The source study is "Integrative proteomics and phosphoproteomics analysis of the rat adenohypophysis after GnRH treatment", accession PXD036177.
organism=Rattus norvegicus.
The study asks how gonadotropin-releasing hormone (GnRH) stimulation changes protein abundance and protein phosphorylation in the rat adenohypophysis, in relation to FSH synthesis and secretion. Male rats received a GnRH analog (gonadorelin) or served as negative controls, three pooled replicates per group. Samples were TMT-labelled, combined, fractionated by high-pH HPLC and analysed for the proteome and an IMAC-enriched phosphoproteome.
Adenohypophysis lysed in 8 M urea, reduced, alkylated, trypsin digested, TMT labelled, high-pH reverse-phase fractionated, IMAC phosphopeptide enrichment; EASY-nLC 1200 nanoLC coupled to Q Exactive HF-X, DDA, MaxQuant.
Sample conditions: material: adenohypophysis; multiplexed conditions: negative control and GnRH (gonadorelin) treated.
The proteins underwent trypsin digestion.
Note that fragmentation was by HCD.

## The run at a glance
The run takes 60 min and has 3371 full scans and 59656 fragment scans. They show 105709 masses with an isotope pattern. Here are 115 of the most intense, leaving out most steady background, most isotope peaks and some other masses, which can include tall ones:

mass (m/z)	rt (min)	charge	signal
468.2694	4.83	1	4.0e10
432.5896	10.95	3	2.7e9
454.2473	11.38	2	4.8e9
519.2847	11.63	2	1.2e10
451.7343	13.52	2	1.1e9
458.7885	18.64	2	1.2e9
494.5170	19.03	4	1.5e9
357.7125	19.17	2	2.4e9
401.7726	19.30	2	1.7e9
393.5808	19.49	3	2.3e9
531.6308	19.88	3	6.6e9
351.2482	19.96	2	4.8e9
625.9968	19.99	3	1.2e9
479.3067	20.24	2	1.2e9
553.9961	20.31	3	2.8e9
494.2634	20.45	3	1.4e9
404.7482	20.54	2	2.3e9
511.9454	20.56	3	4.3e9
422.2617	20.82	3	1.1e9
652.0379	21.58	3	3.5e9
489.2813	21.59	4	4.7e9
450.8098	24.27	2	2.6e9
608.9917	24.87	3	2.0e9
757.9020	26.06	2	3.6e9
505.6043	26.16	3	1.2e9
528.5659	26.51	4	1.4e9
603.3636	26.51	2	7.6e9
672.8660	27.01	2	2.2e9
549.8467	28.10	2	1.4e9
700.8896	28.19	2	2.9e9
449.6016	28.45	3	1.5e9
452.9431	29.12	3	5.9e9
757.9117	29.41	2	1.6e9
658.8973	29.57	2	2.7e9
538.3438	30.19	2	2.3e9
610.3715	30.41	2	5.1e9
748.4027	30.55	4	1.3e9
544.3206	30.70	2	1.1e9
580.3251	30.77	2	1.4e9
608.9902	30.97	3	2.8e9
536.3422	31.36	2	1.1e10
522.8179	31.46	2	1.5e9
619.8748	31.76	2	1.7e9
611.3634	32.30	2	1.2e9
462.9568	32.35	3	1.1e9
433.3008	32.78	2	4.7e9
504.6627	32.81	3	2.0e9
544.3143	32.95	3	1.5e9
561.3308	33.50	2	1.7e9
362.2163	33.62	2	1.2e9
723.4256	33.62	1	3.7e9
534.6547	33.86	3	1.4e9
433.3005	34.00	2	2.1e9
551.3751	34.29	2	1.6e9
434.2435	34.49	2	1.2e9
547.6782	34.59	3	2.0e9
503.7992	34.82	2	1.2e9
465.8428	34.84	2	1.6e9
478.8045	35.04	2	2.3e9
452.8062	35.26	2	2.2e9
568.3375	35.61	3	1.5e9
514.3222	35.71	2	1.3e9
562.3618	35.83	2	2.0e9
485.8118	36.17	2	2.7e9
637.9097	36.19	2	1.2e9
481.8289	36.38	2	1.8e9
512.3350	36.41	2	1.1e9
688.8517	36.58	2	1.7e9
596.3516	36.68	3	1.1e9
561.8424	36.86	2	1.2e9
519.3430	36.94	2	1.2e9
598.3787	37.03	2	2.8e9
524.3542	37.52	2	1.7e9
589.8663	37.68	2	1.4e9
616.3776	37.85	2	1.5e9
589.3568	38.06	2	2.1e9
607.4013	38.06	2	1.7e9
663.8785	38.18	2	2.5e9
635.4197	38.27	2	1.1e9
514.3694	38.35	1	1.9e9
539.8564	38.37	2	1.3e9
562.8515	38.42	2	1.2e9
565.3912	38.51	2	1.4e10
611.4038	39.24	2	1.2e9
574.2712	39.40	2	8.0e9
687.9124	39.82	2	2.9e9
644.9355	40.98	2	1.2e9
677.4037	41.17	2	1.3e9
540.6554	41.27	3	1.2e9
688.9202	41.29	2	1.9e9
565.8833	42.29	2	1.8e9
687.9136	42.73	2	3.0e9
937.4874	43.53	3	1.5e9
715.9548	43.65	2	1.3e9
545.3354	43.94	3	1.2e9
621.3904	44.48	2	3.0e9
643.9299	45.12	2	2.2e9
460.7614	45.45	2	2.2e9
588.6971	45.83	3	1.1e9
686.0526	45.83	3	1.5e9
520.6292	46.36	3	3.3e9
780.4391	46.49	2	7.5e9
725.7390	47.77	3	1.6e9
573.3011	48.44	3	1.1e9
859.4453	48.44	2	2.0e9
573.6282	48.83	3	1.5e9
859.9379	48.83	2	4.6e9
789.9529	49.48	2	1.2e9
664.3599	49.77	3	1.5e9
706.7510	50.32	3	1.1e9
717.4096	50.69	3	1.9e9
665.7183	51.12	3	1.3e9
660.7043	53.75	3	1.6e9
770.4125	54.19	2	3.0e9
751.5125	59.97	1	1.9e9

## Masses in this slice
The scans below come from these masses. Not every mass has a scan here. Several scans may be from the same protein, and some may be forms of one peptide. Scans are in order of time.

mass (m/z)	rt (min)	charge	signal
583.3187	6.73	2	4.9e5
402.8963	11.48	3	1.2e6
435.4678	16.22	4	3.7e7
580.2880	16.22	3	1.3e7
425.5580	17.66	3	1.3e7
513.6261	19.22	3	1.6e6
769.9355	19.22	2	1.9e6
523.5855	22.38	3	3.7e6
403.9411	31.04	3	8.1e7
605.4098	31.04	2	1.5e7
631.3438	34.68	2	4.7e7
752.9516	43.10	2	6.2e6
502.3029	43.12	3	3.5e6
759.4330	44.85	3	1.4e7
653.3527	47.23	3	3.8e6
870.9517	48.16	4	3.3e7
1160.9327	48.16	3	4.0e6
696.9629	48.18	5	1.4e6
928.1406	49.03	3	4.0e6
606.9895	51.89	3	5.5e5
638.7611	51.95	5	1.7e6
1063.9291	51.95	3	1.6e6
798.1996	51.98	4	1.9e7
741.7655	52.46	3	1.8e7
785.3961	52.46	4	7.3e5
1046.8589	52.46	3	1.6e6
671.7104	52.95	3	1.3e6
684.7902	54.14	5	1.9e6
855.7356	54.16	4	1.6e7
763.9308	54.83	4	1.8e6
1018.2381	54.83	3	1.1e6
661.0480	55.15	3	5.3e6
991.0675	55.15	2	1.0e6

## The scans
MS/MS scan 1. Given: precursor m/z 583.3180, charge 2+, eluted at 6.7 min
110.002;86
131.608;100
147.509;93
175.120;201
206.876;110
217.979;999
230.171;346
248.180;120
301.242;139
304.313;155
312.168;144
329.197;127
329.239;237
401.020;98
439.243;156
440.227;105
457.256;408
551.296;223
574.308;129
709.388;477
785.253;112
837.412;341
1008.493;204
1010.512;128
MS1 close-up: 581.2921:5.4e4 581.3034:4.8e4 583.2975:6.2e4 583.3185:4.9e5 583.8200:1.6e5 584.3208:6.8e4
Top candidate: (+229.16)-VHQDQPGR (confidence 0.70)
From: Atypical kinase COQ8B, mitochondrial (Coq8b, Q6AY19), if the peptide is right
Assignments: y1 = 175.120 | tag ion = 230.171 | a1 = 301.242 | y3-NH3 = 312.168 | y3 = 329.197 | b1 = 329.239 | y4-H2O = 439.243 | y4-NH3 = 440.227 | y4 = 457.256 | precursor-H2O++ = 574.308 | b4 = 709.388 | y7 = 837.412

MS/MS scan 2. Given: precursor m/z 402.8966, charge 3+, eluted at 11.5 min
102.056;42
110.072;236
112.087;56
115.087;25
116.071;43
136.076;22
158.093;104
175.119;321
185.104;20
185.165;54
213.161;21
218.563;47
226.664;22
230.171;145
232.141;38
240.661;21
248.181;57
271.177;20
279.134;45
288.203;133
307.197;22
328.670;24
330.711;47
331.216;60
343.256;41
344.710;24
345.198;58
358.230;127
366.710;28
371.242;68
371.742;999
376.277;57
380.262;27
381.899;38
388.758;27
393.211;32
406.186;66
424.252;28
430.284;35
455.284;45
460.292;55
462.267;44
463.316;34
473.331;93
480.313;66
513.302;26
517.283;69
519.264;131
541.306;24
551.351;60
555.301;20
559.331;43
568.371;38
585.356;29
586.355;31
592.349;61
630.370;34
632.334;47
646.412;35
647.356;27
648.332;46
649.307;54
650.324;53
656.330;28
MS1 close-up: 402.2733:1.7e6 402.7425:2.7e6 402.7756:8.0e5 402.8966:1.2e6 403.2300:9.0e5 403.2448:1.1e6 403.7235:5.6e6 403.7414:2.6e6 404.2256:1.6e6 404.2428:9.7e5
Top candidate: (+229.16)-LHAHIAC(+57.02)R (confidence 0.99)
From: Atypical kinase COQ8B, mitochondrial (Coq8b, Q6AY19)
Assignments: imm. H = 110.072 | imm. R-NH3 = 112.087 | y1-NH3 = 158.093 | y1 = 175.119 | tag ion = 230.171 | b2++ = 240.661 | y5++ = 328.670 | b1 = 343.256 | b4++ = 344.710 | y3 = 406.186 | b2 = 480.313 | b3 = 551.351 | y5 = 656.330

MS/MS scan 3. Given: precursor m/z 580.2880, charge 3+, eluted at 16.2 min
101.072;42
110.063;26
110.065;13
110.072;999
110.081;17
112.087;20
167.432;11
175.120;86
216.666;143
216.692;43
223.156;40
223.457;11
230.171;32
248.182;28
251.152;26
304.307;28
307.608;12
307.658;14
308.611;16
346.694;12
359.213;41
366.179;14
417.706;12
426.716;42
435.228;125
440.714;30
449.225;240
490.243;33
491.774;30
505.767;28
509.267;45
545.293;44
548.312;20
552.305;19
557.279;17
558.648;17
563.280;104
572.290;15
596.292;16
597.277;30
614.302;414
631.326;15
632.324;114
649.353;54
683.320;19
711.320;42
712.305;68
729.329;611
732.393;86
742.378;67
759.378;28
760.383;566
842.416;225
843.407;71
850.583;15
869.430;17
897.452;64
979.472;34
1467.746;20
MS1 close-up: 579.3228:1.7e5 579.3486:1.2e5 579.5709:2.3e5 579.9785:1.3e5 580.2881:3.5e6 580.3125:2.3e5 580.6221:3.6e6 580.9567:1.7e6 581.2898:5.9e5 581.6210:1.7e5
Top candidate: (+229.16)-EWSQHIN(+0.98)GASHSR (confidence 0.99)
From: Matrin-3 (Matr3, P43244)
Assignments: imm. Q = 101.072 | imm. H = 110.072 | imm. R-NH3 = 112.087 | y1 = 175.120 | internal HI-CO = 223.156 | tag ion = 230.171 | internal HI = 251.152 | y6++ = 307.658 | b1 = 359.213 | internal HIN(+0.98) = 366.179 | b5-NH3++ = 440.714 | b5++ = 449.225 | y9++ = 490.243 | b6++ = 505.767 | b2 = 545.293 | y5 = 557.279 | b7++ = 563.280 | y6-H2O = 596.292 | y6-NH3 = 597.277 | y6 = 614.302 | b3 = 632.324 | y7-H2O = 711.320 | y7-NH3 = 712.305 | y7 = 729.329 | a4 = 732.393 | b4-H2O = 742.378 | b4 = 760.383 | y8 = 842.416 | b5 = 897.452 | y9 = 979.472

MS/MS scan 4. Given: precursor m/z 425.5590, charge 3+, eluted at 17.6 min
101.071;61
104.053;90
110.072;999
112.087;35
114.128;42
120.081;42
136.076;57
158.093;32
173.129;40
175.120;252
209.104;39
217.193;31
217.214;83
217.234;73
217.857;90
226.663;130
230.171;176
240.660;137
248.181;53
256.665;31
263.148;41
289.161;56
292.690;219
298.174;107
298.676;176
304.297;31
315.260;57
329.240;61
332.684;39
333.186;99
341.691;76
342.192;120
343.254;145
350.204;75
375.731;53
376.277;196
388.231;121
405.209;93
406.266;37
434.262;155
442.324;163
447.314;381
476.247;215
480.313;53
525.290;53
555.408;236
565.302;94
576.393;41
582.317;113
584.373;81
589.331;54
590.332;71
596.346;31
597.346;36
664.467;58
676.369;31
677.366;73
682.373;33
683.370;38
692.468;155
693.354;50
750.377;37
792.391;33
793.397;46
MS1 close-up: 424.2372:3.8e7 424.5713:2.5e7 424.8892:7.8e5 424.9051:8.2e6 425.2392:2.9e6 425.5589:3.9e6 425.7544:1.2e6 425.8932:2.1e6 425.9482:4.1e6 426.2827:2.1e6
Top candidate: (+229.16)-GFMQGHVNR (confidence 0.99)
From: ATP-dependent DNA/RNA helicase DHX36 (Dhx36, D4A2Z8)
Assignments: imm. Q = 101.071 | imm. M = 104.053 | imm. H = 110.072 | imm. R-NH3 = 112.087 | imm. F = 120.081 | y1-NH3 = 158.093 | y1 = 175.120 | tag ion = 230.171 | y4++ = 263.148 | y2 = 289.161 | y3 = 388.231 | a2 = 406.266 | b2 = 434.262 | y4 = 525.290 | b3 = 565.302 | y5 = 582.317 | b4 = 693.354 | b5 = 750.377

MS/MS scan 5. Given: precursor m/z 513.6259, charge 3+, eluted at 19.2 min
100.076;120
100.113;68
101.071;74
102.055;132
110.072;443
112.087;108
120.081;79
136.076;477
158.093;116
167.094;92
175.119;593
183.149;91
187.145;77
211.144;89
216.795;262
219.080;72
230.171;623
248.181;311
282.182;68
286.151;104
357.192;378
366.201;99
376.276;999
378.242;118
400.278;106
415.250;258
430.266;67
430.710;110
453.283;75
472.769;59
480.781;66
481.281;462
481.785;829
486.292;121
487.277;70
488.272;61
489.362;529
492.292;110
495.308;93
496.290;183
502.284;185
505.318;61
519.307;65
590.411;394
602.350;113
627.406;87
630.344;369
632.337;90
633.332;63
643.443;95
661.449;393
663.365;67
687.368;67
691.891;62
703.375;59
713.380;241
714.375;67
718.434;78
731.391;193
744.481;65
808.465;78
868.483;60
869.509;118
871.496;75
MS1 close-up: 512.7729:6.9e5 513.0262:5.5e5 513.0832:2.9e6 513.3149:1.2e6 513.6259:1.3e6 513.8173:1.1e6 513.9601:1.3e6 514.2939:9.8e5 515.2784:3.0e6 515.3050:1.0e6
Top candidate: (+229.16)-GQSQTM(+15.99)ATLK(+229.16) (confidence 0.99)
From: Canopy 4 homolog (Zebrafish) (Cnpy4, B1WC84)
Assignments: imm. Q = 101.071 | tag ion = 230.171 | y1 = 376.276 | b2 = 415.250 | y2 = 489.362 | precursor-CH4SO+++ = 492.292 | b3 = 502.284 | y3 = 590.411 | a4 = 602.350 | b4 = 630.344 | y4-H2O = 643.443 | y4 = 661.449 | b5-H2O = 713.380 | b5 = 731.391 | y5-CH4SO = 744.481

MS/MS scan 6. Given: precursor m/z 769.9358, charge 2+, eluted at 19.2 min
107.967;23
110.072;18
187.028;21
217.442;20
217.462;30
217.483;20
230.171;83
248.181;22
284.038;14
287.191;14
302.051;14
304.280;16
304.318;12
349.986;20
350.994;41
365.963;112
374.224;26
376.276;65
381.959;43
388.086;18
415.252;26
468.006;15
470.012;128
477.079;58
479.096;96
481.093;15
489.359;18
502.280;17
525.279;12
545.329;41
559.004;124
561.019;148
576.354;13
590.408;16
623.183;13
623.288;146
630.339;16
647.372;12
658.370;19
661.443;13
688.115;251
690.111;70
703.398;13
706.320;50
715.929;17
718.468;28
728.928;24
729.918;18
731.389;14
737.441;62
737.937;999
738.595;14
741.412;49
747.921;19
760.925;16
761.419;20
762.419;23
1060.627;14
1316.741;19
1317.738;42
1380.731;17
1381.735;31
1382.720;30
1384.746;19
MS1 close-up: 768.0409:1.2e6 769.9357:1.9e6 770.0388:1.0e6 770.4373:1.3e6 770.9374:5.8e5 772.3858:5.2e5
The same neutral mass as scan 5, in a different charge state and at about the same time. Recurring here: that scan's b2, b3, b4, b5, y1, y2, y3 and y4.
Top candidate: (+229.16)-GQSQTM(+15.99)ATLK(+229.16) (confidence 0.90)
From: Canopy 4 homolog (Zebrafish) (Cnpy4, B1WC84)
Assignments: tag ion = 230.171 | b1 = 287.191 | y1 = 376.276 | b2 = 415.252 | y2 = 489.359 | b3 = 502.280 | y3 = 590.408 | b4 = 630.339 | y4 = 661.443 | b5 = 731.389 | precursor-CH4SO++ = 737.937 | precursor-H2O++ = 760.925 | precursor-NH3++ = 761.419

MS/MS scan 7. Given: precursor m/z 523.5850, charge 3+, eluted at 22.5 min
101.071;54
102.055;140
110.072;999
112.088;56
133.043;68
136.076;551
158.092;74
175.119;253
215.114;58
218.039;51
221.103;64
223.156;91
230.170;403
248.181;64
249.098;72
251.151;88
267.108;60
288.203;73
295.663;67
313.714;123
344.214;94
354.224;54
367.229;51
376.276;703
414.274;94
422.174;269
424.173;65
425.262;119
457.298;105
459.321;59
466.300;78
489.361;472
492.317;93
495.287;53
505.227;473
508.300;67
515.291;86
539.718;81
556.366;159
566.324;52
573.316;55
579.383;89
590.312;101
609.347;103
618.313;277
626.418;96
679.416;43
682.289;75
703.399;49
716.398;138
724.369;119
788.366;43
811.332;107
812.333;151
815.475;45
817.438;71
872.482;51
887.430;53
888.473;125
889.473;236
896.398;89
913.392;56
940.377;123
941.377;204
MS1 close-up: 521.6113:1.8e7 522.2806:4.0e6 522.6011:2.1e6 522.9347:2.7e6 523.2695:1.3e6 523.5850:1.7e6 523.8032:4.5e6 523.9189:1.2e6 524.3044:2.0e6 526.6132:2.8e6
Top candidate: (+229.16)-C(+57.02)DIYDTM(+15.99)HLR (confidence 0.99)
From: NADH dehydrogenase [ubiquinone] 1 alpha subcomplex subunit 9, mitochondrial (Ndufa9, Q5BK63)
Assignments: imm. H = 110.072 | imm. R-NH3 = 112.088 | imm. C(cam) = 133.043 | imm. Y = 136.076 | y1-NH3 = 158.092 | y1 = 175.119 | tag ion = 230.170 | y2 = 288.203 | y3 = 425.262 | b2 = 505.227 | y4-CH4SO = 508.300 | a3 = 590.312 | y5-CH4SO = 609.347 | b3 = 618.313 | y6-CH4SO = 724.369 | y6 = 788.366 | b5 = 896.398

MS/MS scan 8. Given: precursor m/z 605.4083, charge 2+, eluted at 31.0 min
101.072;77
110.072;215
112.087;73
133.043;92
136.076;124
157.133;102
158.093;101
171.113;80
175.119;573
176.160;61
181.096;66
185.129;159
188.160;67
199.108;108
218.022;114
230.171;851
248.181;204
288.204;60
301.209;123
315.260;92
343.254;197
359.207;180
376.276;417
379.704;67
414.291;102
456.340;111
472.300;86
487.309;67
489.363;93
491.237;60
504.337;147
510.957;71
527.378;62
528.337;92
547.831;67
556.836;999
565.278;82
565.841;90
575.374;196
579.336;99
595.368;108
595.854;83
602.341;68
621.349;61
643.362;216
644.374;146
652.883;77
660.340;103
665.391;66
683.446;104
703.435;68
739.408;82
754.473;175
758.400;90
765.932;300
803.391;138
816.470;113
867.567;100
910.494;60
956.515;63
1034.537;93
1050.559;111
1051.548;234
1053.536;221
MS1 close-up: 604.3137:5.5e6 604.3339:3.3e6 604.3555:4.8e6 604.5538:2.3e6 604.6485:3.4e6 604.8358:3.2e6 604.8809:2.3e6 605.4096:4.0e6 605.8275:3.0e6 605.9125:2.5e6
Top candidate: (+229.16)-LLAGHLK(+229.16) (confidence 0.99)
From: Adenine phosphoribosyltransferase (Galns, A0ABK0LFH2)
Assignments: imm. H = 110.072 | tag ion = 230.171 | a1 = 315.260 | b1 = 343.254 | y1 = 376.276 | b2 = 456.340 | y2 = 489.363 | b3 = 527.378 | y4 = 683.446 | b5-H2O = 703.435 | y5 = 754.473 | y6 = 867.567

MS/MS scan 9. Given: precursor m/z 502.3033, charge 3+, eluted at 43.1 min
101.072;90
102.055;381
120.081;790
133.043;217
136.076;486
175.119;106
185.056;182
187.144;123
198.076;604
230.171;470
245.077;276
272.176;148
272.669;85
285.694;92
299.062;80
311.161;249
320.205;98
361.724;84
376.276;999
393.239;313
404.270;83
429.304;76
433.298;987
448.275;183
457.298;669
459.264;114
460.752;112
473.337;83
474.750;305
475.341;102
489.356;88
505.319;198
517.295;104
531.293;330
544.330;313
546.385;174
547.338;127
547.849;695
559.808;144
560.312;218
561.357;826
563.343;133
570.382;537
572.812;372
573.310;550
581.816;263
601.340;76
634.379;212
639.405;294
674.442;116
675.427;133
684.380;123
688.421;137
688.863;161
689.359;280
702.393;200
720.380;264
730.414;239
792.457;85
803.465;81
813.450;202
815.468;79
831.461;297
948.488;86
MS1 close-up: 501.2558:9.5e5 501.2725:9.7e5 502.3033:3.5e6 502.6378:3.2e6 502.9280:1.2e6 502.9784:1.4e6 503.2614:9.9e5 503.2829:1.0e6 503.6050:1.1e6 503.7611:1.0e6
Top candidate: (+229.16)-GGLLC(+57.02)TLQGK(+229.16) (confidence 0.99)
From: Glycosylphosphatidylinositol anchor attachment 1 (Gpaa1, F7EVW7)
Assignments: imm. Q = 101.072 | imm. C(cam) = 133.043 | tag ion = 230.171 | y3-NH3++ = 272.669 | y1 = 376.276 | a3 = 429.304 | y2 = 433.298 | b3 = 457.298 | y3-NH3 = 544.330 | y3 = 561.357 | b4 = 570.382 | y9-NH3++ = 601.340 | y4 = 674.442 | b5 = 730.414 | a6 = 803.465 | b6-H2O = 813.450 | b6 = 831.461

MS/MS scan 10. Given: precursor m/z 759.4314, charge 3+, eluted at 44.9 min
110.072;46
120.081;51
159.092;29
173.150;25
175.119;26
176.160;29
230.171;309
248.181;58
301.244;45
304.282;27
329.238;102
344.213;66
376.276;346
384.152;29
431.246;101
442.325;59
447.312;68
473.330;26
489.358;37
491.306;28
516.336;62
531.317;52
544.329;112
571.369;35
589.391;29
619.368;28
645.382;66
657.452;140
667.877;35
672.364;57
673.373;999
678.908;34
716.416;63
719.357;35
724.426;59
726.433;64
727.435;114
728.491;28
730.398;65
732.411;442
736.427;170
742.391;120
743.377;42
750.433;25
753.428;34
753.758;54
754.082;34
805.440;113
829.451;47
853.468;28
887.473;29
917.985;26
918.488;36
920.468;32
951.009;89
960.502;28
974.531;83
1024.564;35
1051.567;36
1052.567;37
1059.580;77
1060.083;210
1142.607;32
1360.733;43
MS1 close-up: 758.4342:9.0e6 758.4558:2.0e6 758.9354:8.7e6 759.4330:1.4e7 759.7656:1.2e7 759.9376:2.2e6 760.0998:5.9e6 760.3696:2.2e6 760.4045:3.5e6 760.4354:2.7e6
Top candidate: (+229.16)-VLEEELGK(+229.16)DWQDK(+229.16) (confidence 0.99)
From: Atypical kinase COQ8B, mitochondrial (Coq8b, Q6AY19)
Assignments: imm. W = 159.092 | tag ion = 230.171 | a1 = 301.244 | b1 = 329.238 | y1 = 376.276 | b2 = 442.325 | y2 = 491.306 | b3 = 571.369 | y3 = 619.368 | y7++ = 667.877 | b8++ = 678.908 | y8++ = 724.426 | b9++ = 736.427 | precursor-H2O+++ = 753.428 | precursor-NH3+++ = 753.758 | y4 = 805.440 | b5 = 829.451 | y10++ = 853.468 | y11++ = 917.985 | y11++ iso1 = 918.488 | y5 = 920.468 | b12++ = 951.009 | y12++ = 974.531

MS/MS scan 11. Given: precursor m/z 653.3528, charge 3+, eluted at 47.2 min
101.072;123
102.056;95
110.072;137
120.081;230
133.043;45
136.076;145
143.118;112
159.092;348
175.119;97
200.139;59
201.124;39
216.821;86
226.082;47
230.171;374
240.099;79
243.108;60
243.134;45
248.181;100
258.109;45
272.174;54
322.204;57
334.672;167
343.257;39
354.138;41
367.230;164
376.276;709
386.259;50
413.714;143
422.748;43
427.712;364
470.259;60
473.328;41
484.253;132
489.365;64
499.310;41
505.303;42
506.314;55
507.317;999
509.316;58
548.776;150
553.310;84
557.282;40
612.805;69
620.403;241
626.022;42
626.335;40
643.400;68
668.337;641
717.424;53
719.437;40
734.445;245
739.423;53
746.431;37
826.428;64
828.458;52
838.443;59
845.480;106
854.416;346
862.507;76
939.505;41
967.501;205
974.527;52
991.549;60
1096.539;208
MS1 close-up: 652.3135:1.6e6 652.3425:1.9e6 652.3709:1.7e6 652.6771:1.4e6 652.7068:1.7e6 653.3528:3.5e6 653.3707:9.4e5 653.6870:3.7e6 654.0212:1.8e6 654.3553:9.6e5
Top candidate: (+229.16)-HWDWLEQNIMK(+229.16) (confidence 0.99)
From: TBC1 domain family member 8B (Tbc1d8b, A0A0G2K9M5)
Assignments: imm. Q = 101.072 | imm. E = 102.056 | imm. H = 110.072 | imm. W = 159.092 | tag ion = 230.171 | internal EQ-H2O = 240.099 | internal QN = 243.108 | internal LE = 243.134 | internal EQ = 258.109 | b3++ = 334.672 | b1 = 367.230 | y1 = 376.276 | b4++ = 427.712 | b5++ = 484.253 | y2 = 507.317 | b6++ = 548.776 | b2 = 553.310 | b7++ = 612.805 | y3 = 620.403 | b3 = 668.337 | y4-NH3 = 717.424 | y4 = 734.445 | y5-NH3 = 845.480 | b4 = 854.416 | y5 = 862.507 | a5 = 939.505 | b5 = 967.501 | y6-NH3 = 974.527 | y6 = 991.549 | b6 = 1096.539

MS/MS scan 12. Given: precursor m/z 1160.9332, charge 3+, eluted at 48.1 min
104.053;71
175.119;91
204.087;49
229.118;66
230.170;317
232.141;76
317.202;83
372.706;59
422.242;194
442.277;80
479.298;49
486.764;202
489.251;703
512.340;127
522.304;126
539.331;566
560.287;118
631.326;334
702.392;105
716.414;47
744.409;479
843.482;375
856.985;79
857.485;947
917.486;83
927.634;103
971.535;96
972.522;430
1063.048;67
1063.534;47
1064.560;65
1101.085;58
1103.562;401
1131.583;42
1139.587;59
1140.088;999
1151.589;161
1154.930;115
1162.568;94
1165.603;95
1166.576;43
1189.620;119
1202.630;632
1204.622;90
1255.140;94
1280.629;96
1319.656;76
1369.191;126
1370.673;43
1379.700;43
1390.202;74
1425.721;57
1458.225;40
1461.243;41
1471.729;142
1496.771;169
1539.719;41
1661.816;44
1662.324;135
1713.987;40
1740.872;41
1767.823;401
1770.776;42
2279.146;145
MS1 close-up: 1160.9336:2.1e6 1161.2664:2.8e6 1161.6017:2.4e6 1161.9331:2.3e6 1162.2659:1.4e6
Top candidate: (+229.16)-SGDAAIVEMVPGK(+229.16)PMC(+57.02)VESFSQYPPLGR (confidence 0.99)
From: Elongation factor 1-alpha 2 (Eef1a2, P62632)
Assignments: imm. M = 104.053 | y1 = 175.119 | internal VE = 229.118 | tag ion = 230.170 | y2 = 232.141 | b1 = 317.202 | y4 = 442.277 | b3 = 489.251 | internal PGK(+229.16) = 512.340 | y5-NH3 = 522.304 | y5 = 539.331 | b4 = 560.287 | b5 = 631.326 | y6 = 702.392 | a6 = 716.414 | b6 = 744.409 | b7 = 843.482 | b13++ = 857.485 | y8 = 917.486 | b15++ = 971.535 | b8 = 972.522 | y16++ = 1063.048 | y9 = 1064.560 | b17++ = 1101.085 | b9 = 1103.562 | y18++ = 1140.088 | y10 = 1151.589 | precursor-H2O+++ = 1154.930 | b18++ = 1165.603 | y19++ = 1189.620 | b10 = 1202.630 | y20++ = 1255.140 | y11 = 1280.629 | y21++ = 1319.656 | y22++ = 1369.191 | y12 = 1379.700 | b22++ = 1390.202 | y23++ = 1425.721 | y24++ = 1461.243 | b23++ = 1471.729 | y25++ = 1496.771 | y13 = 1539.719 | y15 = 1767.823 | y18 = 2279.146

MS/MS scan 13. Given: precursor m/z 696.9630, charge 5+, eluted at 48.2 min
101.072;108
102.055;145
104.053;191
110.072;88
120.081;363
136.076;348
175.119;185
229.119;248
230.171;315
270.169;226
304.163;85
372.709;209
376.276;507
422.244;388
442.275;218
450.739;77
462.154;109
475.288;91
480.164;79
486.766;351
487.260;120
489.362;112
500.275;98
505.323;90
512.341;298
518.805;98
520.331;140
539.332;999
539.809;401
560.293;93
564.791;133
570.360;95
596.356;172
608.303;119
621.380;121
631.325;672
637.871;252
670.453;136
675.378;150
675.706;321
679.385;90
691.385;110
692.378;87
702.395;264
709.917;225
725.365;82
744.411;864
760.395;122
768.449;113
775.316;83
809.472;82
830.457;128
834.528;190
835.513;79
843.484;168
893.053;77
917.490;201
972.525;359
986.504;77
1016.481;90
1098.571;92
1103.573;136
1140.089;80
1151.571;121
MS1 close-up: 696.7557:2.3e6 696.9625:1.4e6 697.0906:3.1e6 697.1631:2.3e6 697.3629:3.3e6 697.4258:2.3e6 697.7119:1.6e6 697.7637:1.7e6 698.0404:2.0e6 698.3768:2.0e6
Same neutral mass as scan 12, at another charge and at about the same time. Recurring here: that scan's b9, y1, y4, y5, y6, y8, y10 and y18++.
Top candidate: (+229.16)-SGDAAIVEMVPGK(+229.16)PMC(+57.02)VESFSQYPPLGR (confidence 0.99)
From: Elongation factor 1-alpha 2 (Eef1a2, P62632)
Assignments: imm. Q = 101.072 | imm. E = 102.055 | imm. M = 104.053 | imm. F = 120.081 | imm. Y = 136.076 | y1 = 175.119 | internal VE = 229.119 | tag ion = 230.171 | y5++ = 270.169 | y4 = 442.275 | y8-NH3++ = 450.739 | internal PGK(+229.16) = 512.341 | y5 = 539.332 | b4 = 560.293 | b5 = 631.325 | y6 = 702.395 | b6 = 744.411 | y18+++ = 760.395 | y7 = 830.457 | b7 = 843.484 | y8 = 917.490 | b8 = 972.525 | b9 = 1103.573 | y18++ = 1140.089 | y10 = 1151.571

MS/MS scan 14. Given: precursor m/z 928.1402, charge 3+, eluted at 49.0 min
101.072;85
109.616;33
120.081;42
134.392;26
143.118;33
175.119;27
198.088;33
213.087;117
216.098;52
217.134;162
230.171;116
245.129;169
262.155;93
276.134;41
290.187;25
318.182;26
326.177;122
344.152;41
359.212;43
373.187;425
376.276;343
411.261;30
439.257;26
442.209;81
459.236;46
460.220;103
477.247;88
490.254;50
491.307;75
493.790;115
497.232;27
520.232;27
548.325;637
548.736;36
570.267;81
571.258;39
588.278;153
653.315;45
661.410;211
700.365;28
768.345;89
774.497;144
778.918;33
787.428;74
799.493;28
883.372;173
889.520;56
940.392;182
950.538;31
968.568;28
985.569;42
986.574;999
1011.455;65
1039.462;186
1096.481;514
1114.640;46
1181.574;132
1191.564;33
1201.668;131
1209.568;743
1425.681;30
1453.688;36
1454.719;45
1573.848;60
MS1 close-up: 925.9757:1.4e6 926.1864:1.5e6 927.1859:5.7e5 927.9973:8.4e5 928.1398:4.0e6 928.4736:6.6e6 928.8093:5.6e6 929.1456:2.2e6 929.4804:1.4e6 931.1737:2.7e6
Top candidate: (+229.16)-EMYDDGVGLPFQSQPDLIGDK(+229.16) (confidence 0.99)
From: Protein O-GlcNAcase (Oga, Q8VIJ5)
Assignments: imm. Q = 101.072 | imm. F = 120.081 | internal QS-H2O = 198.088 | internal PD = 213.087 | internal QS = 216.098 | internal PF-CO = 217.134 | tag ion = 230.171 | internal PF = 245.129 | internal FQ = 276.134 | b1 = 359.212 | internal PFQ = 373.187 | y1 = 376.276 | internal PDLI = 439.257 | internal PFQS = 460.220 | b2 = 490.254 | y2 = 491.307 | y7++ = 493.790 | y3 = 548.325 | internal PFQSQ = 588.278 | b3 = 653.315 | y4 = 661.410 | b4 = 768.345 | y5 = 774.497 | y12-NH3++ = 778.918 | y12++ = 787.428 | b5 = 883.372 | y6 = 889.520 | b6 = 940.392 | y7-H2O = 968.568 | y7 = 986.574 | b7 = 1039.462 | b8 = 1096.481 | y8 = 1114.640 | a9 = 1181.574 | b9-H2O = 1191.564 | y9 = 1201.668 | b9 = 1209.568 | b11 = 1453.688 | y12 = 1573.848

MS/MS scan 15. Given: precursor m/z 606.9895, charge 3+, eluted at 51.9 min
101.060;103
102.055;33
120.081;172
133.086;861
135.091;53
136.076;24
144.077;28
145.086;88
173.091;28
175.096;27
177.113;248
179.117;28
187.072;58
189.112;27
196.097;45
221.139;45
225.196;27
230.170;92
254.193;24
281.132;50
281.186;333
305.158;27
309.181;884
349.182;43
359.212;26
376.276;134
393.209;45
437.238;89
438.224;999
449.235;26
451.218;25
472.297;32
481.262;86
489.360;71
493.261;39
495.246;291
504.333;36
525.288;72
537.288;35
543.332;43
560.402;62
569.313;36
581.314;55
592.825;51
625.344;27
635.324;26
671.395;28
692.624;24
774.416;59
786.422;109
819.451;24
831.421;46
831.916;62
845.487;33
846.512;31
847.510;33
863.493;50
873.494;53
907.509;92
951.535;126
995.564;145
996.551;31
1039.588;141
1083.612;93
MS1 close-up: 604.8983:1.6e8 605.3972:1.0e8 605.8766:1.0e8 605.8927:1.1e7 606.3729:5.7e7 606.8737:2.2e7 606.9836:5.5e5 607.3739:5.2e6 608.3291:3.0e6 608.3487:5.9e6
Top candidate: no peptide assigned

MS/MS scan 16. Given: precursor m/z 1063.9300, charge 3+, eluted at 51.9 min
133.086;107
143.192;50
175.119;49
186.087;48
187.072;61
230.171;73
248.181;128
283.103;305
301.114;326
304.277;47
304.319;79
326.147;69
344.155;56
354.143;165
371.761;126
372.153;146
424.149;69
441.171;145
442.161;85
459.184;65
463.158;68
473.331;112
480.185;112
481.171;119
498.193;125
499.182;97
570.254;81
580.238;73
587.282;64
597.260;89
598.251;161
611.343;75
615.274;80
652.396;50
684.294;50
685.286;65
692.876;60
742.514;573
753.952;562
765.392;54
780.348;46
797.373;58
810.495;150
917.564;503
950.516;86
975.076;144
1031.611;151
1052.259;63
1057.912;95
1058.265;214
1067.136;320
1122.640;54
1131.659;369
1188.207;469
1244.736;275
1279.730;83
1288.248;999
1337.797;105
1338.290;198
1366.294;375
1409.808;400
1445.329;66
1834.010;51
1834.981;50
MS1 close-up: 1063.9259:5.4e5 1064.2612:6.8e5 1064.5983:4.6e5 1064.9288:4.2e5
Top candidate: EGNASGVSLLEALDTILPPTRPTDK(+229.16)PLR (confidence 0.99)
From: Elongation factor 1-alpha 2 (Eef1a2, P62632)
Assignments: y1 = 175.119 | internal NA = 186.087 | b2 = 187.072 | tag ion = 230.171 | b3-H2O = 283.103 | b3 = 301.114 | a4 = 344.155 | b4-H2O = 354.143 | y4++ = 371.761 | b4 = 372.153 | b5-H2O = 441.171 | b5-NH3 = 442.161 | b5 = 459.184 | b6-H2O = 498.193 | b6-NH3 = 499.182 | a7 = 587.282 | b7-H2O = 597.260 | b7-NH3 = 598.251 | b7 = 615.274 | b8-H2O = 684.294 | b8-NH3 = 685.286 | y4 = 742.514 | y11++ = 753.952 | b9-H2O = 797.373 | y12++ = 810.495 | y14++ = 917.564 | y15++ = 975.076 | y16++ = 1031.611 | precursor-NH3+++ = 1058.265 | y17++ = 1067.136 | y18-H2O++ = 1122.640 | y18++ = 1131.659 | y19++ = 1188.207 | y20++ = 1244.736 | y21-NH3++ = 1279.730 | y21++ = 1288.248 | y22++ = 1337.797 | y22++ iso1 = 1338.290 | y23++ = 1366.294 | y24++ = 1409.808 | y25++ = 1445.329

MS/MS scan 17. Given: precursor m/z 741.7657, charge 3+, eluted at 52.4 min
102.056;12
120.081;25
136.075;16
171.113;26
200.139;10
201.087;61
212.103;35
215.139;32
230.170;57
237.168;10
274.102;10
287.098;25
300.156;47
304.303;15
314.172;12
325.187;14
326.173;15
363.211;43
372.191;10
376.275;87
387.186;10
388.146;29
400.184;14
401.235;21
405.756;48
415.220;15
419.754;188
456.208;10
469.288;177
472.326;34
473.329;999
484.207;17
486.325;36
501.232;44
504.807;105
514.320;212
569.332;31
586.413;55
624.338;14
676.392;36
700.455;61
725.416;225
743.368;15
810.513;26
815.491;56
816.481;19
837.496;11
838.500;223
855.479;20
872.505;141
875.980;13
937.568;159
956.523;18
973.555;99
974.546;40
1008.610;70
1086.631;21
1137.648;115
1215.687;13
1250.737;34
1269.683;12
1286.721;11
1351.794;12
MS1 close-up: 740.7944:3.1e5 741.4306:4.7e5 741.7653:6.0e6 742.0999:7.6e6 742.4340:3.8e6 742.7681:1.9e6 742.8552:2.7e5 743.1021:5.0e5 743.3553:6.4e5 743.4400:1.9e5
Top candidate: (+229.16)-GQPLAAAVAELPVLDASGRR as its M+3 isotope (confidence 0.75)
From: Peroxiredoxin like 2C (Prxl2c, D3ZAK1), if the peptide is right
Assignments: imm. E = 102.056 | tag ion = 230.170 | b7 = 838.500 | y8-H2O = 855.479 | b8 = 937.568 | b9 = 1008.610 | b10 = 1137.648 | b11 = 1250.737

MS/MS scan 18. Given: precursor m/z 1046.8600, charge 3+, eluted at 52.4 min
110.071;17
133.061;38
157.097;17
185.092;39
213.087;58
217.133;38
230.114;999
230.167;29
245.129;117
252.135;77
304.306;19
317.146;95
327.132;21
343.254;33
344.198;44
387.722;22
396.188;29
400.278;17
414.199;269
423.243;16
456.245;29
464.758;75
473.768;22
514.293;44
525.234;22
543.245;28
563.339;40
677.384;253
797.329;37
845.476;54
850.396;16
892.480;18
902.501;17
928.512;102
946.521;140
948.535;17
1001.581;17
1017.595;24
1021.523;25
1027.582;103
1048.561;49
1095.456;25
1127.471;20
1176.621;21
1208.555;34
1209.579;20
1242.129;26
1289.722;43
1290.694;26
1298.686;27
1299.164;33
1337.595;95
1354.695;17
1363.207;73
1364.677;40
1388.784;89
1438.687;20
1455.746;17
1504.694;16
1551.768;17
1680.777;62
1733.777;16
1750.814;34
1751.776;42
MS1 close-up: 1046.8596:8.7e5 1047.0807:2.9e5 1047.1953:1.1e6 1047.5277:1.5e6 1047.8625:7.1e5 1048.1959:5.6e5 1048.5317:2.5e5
Top candidate: (+229.16)-IGYNPATVPFVPISGWHGDNMLEPSPN (confidence 0.99)
From: Elongation factor 1-alpha 2 (Eef1a2, P62632)
Assignments: imm. H = 110.071 | y1 = 133.061 | internal PS-CO = 157.097 | internal PS = 185.092 | y2-NH3 = 213.087 | internal PF-CO = 217.133 | y2 = 230.114 | internal PF = 245.129 | y3 = 317.146 | b1 = 343.254 | internal VPF = 344.198 | y4-H2O = 396.188 | b2 = 400.278 | y4 = 414.199 | y5-H2O = 525.234 | y5 = 543.245 | b3 = 563.339 | b4 = 677.384 | b6 = 845.476 | b7-H2O = 928.512 | b7 = 946.521 | b8-H2O = 1027.582 | b20++ = 1176.621 | b21++ = 1242.129 | b10 = 1289.722 | b22++ = 1298.686 | b23-NH3++ = 1354.695 | b23++ = 1363.207 | b11 = 1388.784 | y16-NH3 = 1733.777 | y16 = 1750.814

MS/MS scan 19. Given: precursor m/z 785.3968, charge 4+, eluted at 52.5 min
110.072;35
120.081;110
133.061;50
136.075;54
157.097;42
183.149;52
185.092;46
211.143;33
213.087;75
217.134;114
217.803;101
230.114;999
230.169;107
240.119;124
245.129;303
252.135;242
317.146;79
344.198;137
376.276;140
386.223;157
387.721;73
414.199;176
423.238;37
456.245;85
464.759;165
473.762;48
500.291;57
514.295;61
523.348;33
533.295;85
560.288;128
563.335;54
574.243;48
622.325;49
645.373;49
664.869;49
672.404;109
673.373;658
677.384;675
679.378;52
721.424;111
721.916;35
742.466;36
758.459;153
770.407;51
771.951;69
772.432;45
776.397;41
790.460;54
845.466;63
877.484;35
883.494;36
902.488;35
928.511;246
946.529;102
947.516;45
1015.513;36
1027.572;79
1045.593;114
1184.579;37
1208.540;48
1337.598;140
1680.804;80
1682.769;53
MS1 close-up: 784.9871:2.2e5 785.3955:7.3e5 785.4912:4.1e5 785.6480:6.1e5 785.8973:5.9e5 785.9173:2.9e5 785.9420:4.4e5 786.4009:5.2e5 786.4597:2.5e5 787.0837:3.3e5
The same neutral mass as scan 18, at another charge and at about the same time. Recurring here: that scan's b3, b4, b6, b7, y1, y2, y3 and y4.
Top candidate: (+229.16)-IGYNPATVPFVPISGWHGDNMLEPSPN (confidence 0.90)
From: Elongation factor 1-alpha 2 (Eef1a2, P62632)
Assignments: imm. H = 110.072 | imm. F = 120.081 | y1 = 133.061 | imm. Y = 136.075 | y2-NH3 = 213.087 | y2 = 230.114 | tag ion = 230.169 | y3 = 317.146 | internal VPF = 344.198 | y4 = 414.199 | b3 = 563.335 | b4 = 677.384 | b6 = 845.466 | b7-H2O = 928.511 | b7 = 946.529 | b8-H2O = 1027.572 | b8 = 1045.593

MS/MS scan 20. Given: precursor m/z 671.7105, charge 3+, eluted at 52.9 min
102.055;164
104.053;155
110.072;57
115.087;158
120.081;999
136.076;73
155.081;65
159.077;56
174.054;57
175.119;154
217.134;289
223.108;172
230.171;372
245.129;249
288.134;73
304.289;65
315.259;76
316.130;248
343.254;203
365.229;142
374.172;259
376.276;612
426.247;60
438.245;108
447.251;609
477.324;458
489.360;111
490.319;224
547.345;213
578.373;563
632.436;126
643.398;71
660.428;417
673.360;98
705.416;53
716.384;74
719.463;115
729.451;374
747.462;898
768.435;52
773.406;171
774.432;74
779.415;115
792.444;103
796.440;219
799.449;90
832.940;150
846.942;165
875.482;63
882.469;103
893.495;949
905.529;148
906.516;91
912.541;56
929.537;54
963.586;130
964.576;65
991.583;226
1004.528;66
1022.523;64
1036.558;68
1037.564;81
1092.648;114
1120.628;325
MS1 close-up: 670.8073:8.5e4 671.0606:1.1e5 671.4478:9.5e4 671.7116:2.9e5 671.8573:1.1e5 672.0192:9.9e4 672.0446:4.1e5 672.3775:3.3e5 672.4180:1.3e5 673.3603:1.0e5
Top candidate: (+229.16)-LFGLSPFEPW(+31.99)TTK(+229.16) (confidence 0.90)
From: NADH dehydrogenase [ubiquinone] 1 alpha subcomplex subunit 9, mitochondrial (Ndufa9, Q5BK63)
Assignments: imm. E = 102.055 | imm. F = 120.081 | internal PF-CO = 217.134 | tag ion = 230.171 | internal PF = 245.129 | internal PW(+31.99)-CO = 288.134 | a1 = 315.259 | internal PW(+31.99) = 316.130 | b1 = 343.254 | internal PFE = 374.172 | y1 = 376.276 | y5-H2O++ = 438.245 | y5++ = 447.251 | y2 = 477.324 | b2 = 490.319 | b3 = 547.345 | y3 = 578.373 | a4 = 632.436 | b4 = 660.428 | a5 = 719.463 | b5-H2O = 729.451 | b5 = 747.462 | y4-NH3 = 779.415 | y4 = 796.440 | y5-H2O = 875.482 | y5 = 893.495 | a7 = 963.586 | b7 = 991.583 | y6-H2O = 1004.528 | b8 = 1120.628

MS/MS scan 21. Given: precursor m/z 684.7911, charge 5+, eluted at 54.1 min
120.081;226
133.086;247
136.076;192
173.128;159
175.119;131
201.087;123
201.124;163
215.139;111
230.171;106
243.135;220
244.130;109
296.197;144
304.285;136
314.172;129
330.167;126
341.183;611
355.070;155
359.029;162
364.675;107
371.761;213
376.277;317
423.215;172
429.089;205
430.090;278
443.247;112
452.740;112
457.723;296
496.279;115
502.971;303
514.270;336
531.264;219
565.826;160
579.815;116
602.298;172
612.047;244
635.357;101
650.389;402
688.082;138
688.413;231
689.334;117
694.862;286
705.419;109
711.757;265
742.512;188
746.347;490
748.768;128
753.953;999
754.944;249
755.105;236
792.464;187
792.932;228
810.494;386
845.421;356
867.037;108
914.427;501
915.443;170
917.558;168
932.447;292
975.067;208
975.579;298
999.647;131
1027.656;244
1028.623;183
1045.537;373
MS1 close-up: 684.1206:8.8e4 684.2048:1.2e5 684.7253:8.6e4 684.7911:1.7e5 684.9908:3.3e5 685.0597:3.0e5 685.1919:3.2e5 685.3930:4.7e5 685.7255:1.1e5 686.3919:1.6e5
Compared with scan 16, this peptide measures about 230.15 Da heavier. Shared peaks include that scan's y1, y4, y4++, y11++, y12++, y14++ and y15++. Shifted by that mass: scan 16's b3 to 531.264, b4 to 602.298, b5 to 689.334, b7 to 845.421.
Top candidate: (+229.16)-EGN(+0.98)ASGVSLLEALDTILPPTRPTDK(+229.16)PLR (confidence 0.95)
From: Elongation factor 1-alpha 2 (Eef1a2, P62632)
Assignments: internal SL-CO = 173.128 | y1 = 175.119 | internal EA = 201.087 | internal SL = 201.124 | internal TI = 215.139 | tag ion = 230.171 | internal LE = 243.135 | internal SGV = 244.130 | internal LEA = 314.172 | internal LDT = 330.167 | y4++ = 371.761 | internal SLLE = 443.247 | y11+++ = 502.971 | b3 = 531.264 | b4 = 602.298 | y14+++ = 612.047 | y15+++ = 650.389 | y16+++ = 688.082 | y16+++ iso1 = 688.413 | b5 = 689.334 | y10++ = 705.419 | y17+++ = 711.757 | y4 = 742.512 | b6 = 746.347 | y11++ = 753.953 | y19+++ = 792.464 | y12++ = 810.494 | b7 = 845.421 | y13++ = 867.037 | b8-H2O = 914.427 | b8-NH3 = 915.443 | y14++ = 917.558 | b8 = 932.447 | y15++ = 975.067 | b9 = 1045.537

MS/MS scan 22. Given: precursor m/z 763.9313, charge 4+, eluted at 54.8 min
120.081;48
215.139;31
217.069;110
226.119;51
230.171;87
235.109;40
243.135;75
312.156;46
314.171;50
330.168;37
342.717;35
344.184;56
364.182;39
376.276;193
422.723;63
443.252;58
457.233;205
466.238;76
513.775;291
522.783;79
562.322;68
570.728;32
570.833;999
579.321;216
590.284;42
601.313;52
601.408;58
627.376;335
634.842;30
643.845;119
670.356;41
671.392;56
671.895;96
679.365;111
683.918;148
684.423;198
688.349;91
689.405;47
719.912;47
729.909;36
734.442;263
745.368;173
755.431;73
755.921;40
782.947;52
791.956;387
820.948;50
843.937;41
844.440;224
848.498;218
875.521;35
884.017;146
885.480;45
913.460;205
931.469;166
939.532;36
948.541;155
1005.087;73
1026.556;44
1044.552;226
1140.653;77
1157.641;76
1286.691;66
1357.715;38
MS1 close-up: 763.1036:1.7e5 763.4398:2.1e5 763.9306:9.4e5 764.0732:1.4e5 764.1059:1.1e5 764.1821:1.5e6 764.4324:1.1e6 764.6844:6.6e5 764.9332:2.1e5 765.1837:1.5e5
Top candidate: (+229.16)-EGNASGVSLLEALDTILPPTRPTDK(+229.16) (confidence 0.99)
From: Elongation factor 1-alpha 2 (Eef1a2, P62632)
Assignments: internal TI = 215.139 | tag ion = 230.171 | internal LE = 243.135 | internal LDT-H2O = 312.156 | internal LEA = 314.171 | internal LDT = 330.168 | y1 = 376.276 | internal SLLE = 443.252 | y8-NH3++ = 562.322 | y8++ = 570.833 | b4 = 601.313 | y9++ = 627.376 | y4-H2O = 671.392 | y10++ = 683.918 | y10++ iso1 = 684.423 | b5 = 688.349 | y4 = 689.405 | y11++ = 734.442 | b6 = 745.368 | y12-H2O++ = 782.947 | y12++ = 791.956 | b7 = 844.440 | y13++ = 848.498 | y14++ = 884.017 | b8-H2O = 913.460 | b8 = 931.469 | y15-H2O++ = 939.532 | y15++ = 948.541 | y16++ = 1005.087 | b9 = 1044.552 | y8 = 1140.653 | b10 = 1157.641 | b11 = 1286.691 | b12 = 1357.715

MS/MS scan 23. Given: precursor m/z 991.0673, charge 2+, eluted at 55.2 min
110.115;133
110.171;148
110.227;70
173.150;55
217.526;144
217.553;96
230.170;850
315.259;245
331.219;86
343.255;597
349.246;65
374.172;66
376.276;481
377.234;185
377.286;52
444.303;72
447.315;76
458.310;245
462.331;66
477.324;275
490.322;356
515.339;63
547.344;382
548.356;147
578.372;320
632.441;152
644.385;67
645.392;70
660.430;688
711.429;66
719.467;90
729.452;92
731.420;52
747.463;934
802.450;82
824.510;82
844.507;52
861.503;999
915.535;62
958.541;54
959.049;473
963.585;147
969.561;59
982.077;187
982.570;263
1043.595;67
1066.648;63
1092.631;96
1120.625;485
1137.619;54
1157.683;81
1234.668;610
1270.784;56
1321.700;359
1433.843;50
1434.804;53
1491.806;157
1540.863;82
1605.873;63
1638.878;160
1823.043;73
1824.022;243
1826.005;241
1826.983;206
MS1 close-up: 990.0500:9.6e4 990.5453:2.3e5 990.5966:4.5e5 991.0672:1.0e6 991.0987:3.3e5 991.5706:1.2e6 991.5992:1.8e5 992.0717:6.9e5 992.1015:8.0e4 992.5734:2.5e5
Against scan 20, the neutral mass is about 31.99 Da lighter. The peaks in common include that scan's b2, b3, b4, b5, b8, y1, y2 and y3. Moved by the same mass: that scan's y5 to 861.503.
Top candidate: (+229.16)-LFGLSPFEPWTTK(+229.16) (confidence 0.99)
From: NADH dehydrogenase [ubiquinone] 1 alpha subcomplex subunit 9, mitochondrial (Ndufa9, Q5BK63)
Assignments: tag ion = 230.170 | a1 = 315.259 | b1 = 343.255 | internal PFE = 374.172 | y1 = 376.276 | a2 = 462.331 | y2 = 477.324 | b2 = 490.322 | b3 = 547.344 | y3 = 578.372 | b4 = 660.430 | a5 = 719.467 | b5-H2O = 729.452 | b5 = 747.463 | b6 = 844.507 | y5 = 861.503 | a8 = 1092.631 | b8 = 1120.625 | y7 = 1137.619 | y8 = 1234.668 | y9 = 1321.700 | y11 = 1491.806 | y12 = 1638.878

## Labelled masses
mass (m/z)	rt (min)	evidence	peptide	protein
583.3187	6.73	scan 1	(+229.16)-VHQDQPGR (uncertain)	Coq8b, if the peptide is right
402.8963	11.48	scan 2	(+229.16)-LHAHIAC(+57.02)R	Coq8b
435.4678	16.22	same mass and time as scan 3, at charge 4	(+229.16)-EWSQHIN(+0.98)GASHSR	Matr3
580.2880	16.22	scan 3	(+229.16)-EWSQHIN(+0.98)GASHSR	Matr3
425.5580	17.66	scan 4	(+229.16)-GFMQGHVNR	Dhx36
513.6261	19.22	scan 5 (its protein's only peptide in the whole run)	(+229.16)-GQSQTM(+15.99)ATLK(+229.16)	Cnpy4 (rests on one peptide)
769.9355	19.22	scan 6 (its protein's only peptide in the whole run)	(+229.16)-GQSQTM(+15.99)ATLK(+229.16)	Cnpy4 (rests on one peptide)
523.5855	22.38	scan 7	(+229.16)-C(+57.02)DIYDTM(+15.99)HLR	Ndufa9
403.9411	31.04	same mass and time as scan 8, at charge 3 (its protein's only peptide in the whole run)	(+229.16)-LLAGHLK(+229.16)	Galns (rests on one peptide)
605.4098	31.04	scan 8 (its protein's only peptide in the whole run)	(+229.16)-LLAGHLK(+229.16)	Galns (rests on one peptide)
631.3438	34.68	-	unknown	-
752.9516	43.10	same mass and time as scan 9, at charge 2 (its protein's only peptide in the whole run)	(+229.16)-GGLLC(+57.02)TLQGK(+229.16)	Gpaa1 (rests on one peptide)
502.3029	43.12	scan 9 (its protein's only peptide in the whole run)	(+229.16)-GGLLC(+57.02)TLQGK(+229.16)	Gpaa1 (rests on one peptide)
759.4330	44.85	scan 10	(+229.16)-VLEEELGK(+229.16)DWQDK(+229.16)	Coq8b
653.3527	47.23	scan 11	(+229.16)-HWDWLEQNIMK(+229.16)	Tbc1d8b
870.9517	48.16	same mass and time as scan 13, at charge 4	(+229.16)-SGDAAIVEMVPGK(+229.16)PMC(+57.02)VESFSQYPPLGR	Eef1a2
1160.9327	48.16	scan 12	(+229.16)-SGDAAIVEMVPGK(+229.16)PMC(+57.02)VESFSQYPPLGR	Eef1a2
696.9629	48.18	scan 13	(+229.16)-SGDAAIVEMVPGK(+229.16)PMC(+57.02)VESFSQYPPLGR	Eef1a2
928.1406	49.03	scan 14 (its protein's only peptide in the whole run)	(+229.16)-EMYDDGVGLPFQSQPDLIGDK(+229.16)	Oga (rests on one peptide)
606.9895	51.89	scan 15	unknown	-
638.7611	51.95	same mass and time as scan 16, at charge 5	EGNASGVSLLEALDTILPPTRPTDK(+229.16)PLR	Eef1a2
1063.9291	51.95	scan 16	EGNASGVSLLEALDTILPPTRPTDK(+229.16)PLR	Eef1a2
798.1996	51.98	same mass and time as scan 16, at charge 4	EGNASGVSLLEALDTILPPTRPTDK(+229.16)PLR	Eef1a2
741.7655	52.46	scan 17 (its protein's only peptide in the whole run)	(+229.16)-GQPLAAAVAELPVLDASGRR as its M+3 isotope (uncertain)	Prxl2c, if the peptide is right (rests on one peptide)
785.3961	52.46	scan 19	(+229.16)-IGYNPATVPFVPISGWHGDNMLEPSPN	Eef1a2
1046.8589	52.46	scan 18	(+229.16)-IGYNPATVPFVPISGWHGDNMLEPSPN	Eef1a2
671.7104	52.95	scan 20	(+229.16)-LFGLSPFEPW(+31.99)TTK(+229.16)	Ndufa9
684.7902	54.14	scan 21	(+229.16)-EGN(+0.98)ASGVSLLEALDTILPPTRPTDK(+229.16)PLR	Eef1a2
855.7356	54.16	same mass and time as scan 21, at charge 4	(+229.16)-EGN(+0.98)ASGVSLLEALDTILPPTRPTDK(+229.16)PLR	Eef1a2
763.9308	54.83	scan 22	(+229.16)-EGNASGVSLLEALDTILPPTRPTDK(+229.16)	Eef1a2
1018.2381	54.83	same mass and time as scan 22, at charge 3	(+229.16)-EGNASGVSLLEALDTILPPTRPTDK(+229.16)	Eef1a2
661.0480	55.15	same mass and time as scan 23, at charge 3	(+229.16)-LFGLSPFEPWTTK(+229.16)	Ndufa9
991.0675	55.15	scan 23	(+229.16)-LFGLSPFEPWTTK(+229.16)	Ndufa9

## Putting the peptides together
- Scans 2 and 10: 2 peptides of Atypical kinase COQ8B, mitochondrial (Coq8b, Q6AY19). These scans cover residues 190-202 and 498-505 of its 528 residues. Scan 1 may belong here too.
- Scans 7, 20 and 23: 2 peptides of NADH dehydrogenase [ubiquinone] 1 alpha subcomplex subunit 9, mitochondrial (Ndufa9, Q5BK63). These scans cover residues 86-95 and 304-316 of its 377 residues.
- Scans 12, 13, 16, 18, 19, 21 and 22: 4 peptides of Elongation factor 1-alpha 2 (Eef1a2, P62632). These scans cover residues 181-207, 220-247 and 396-423 of its 463 residues.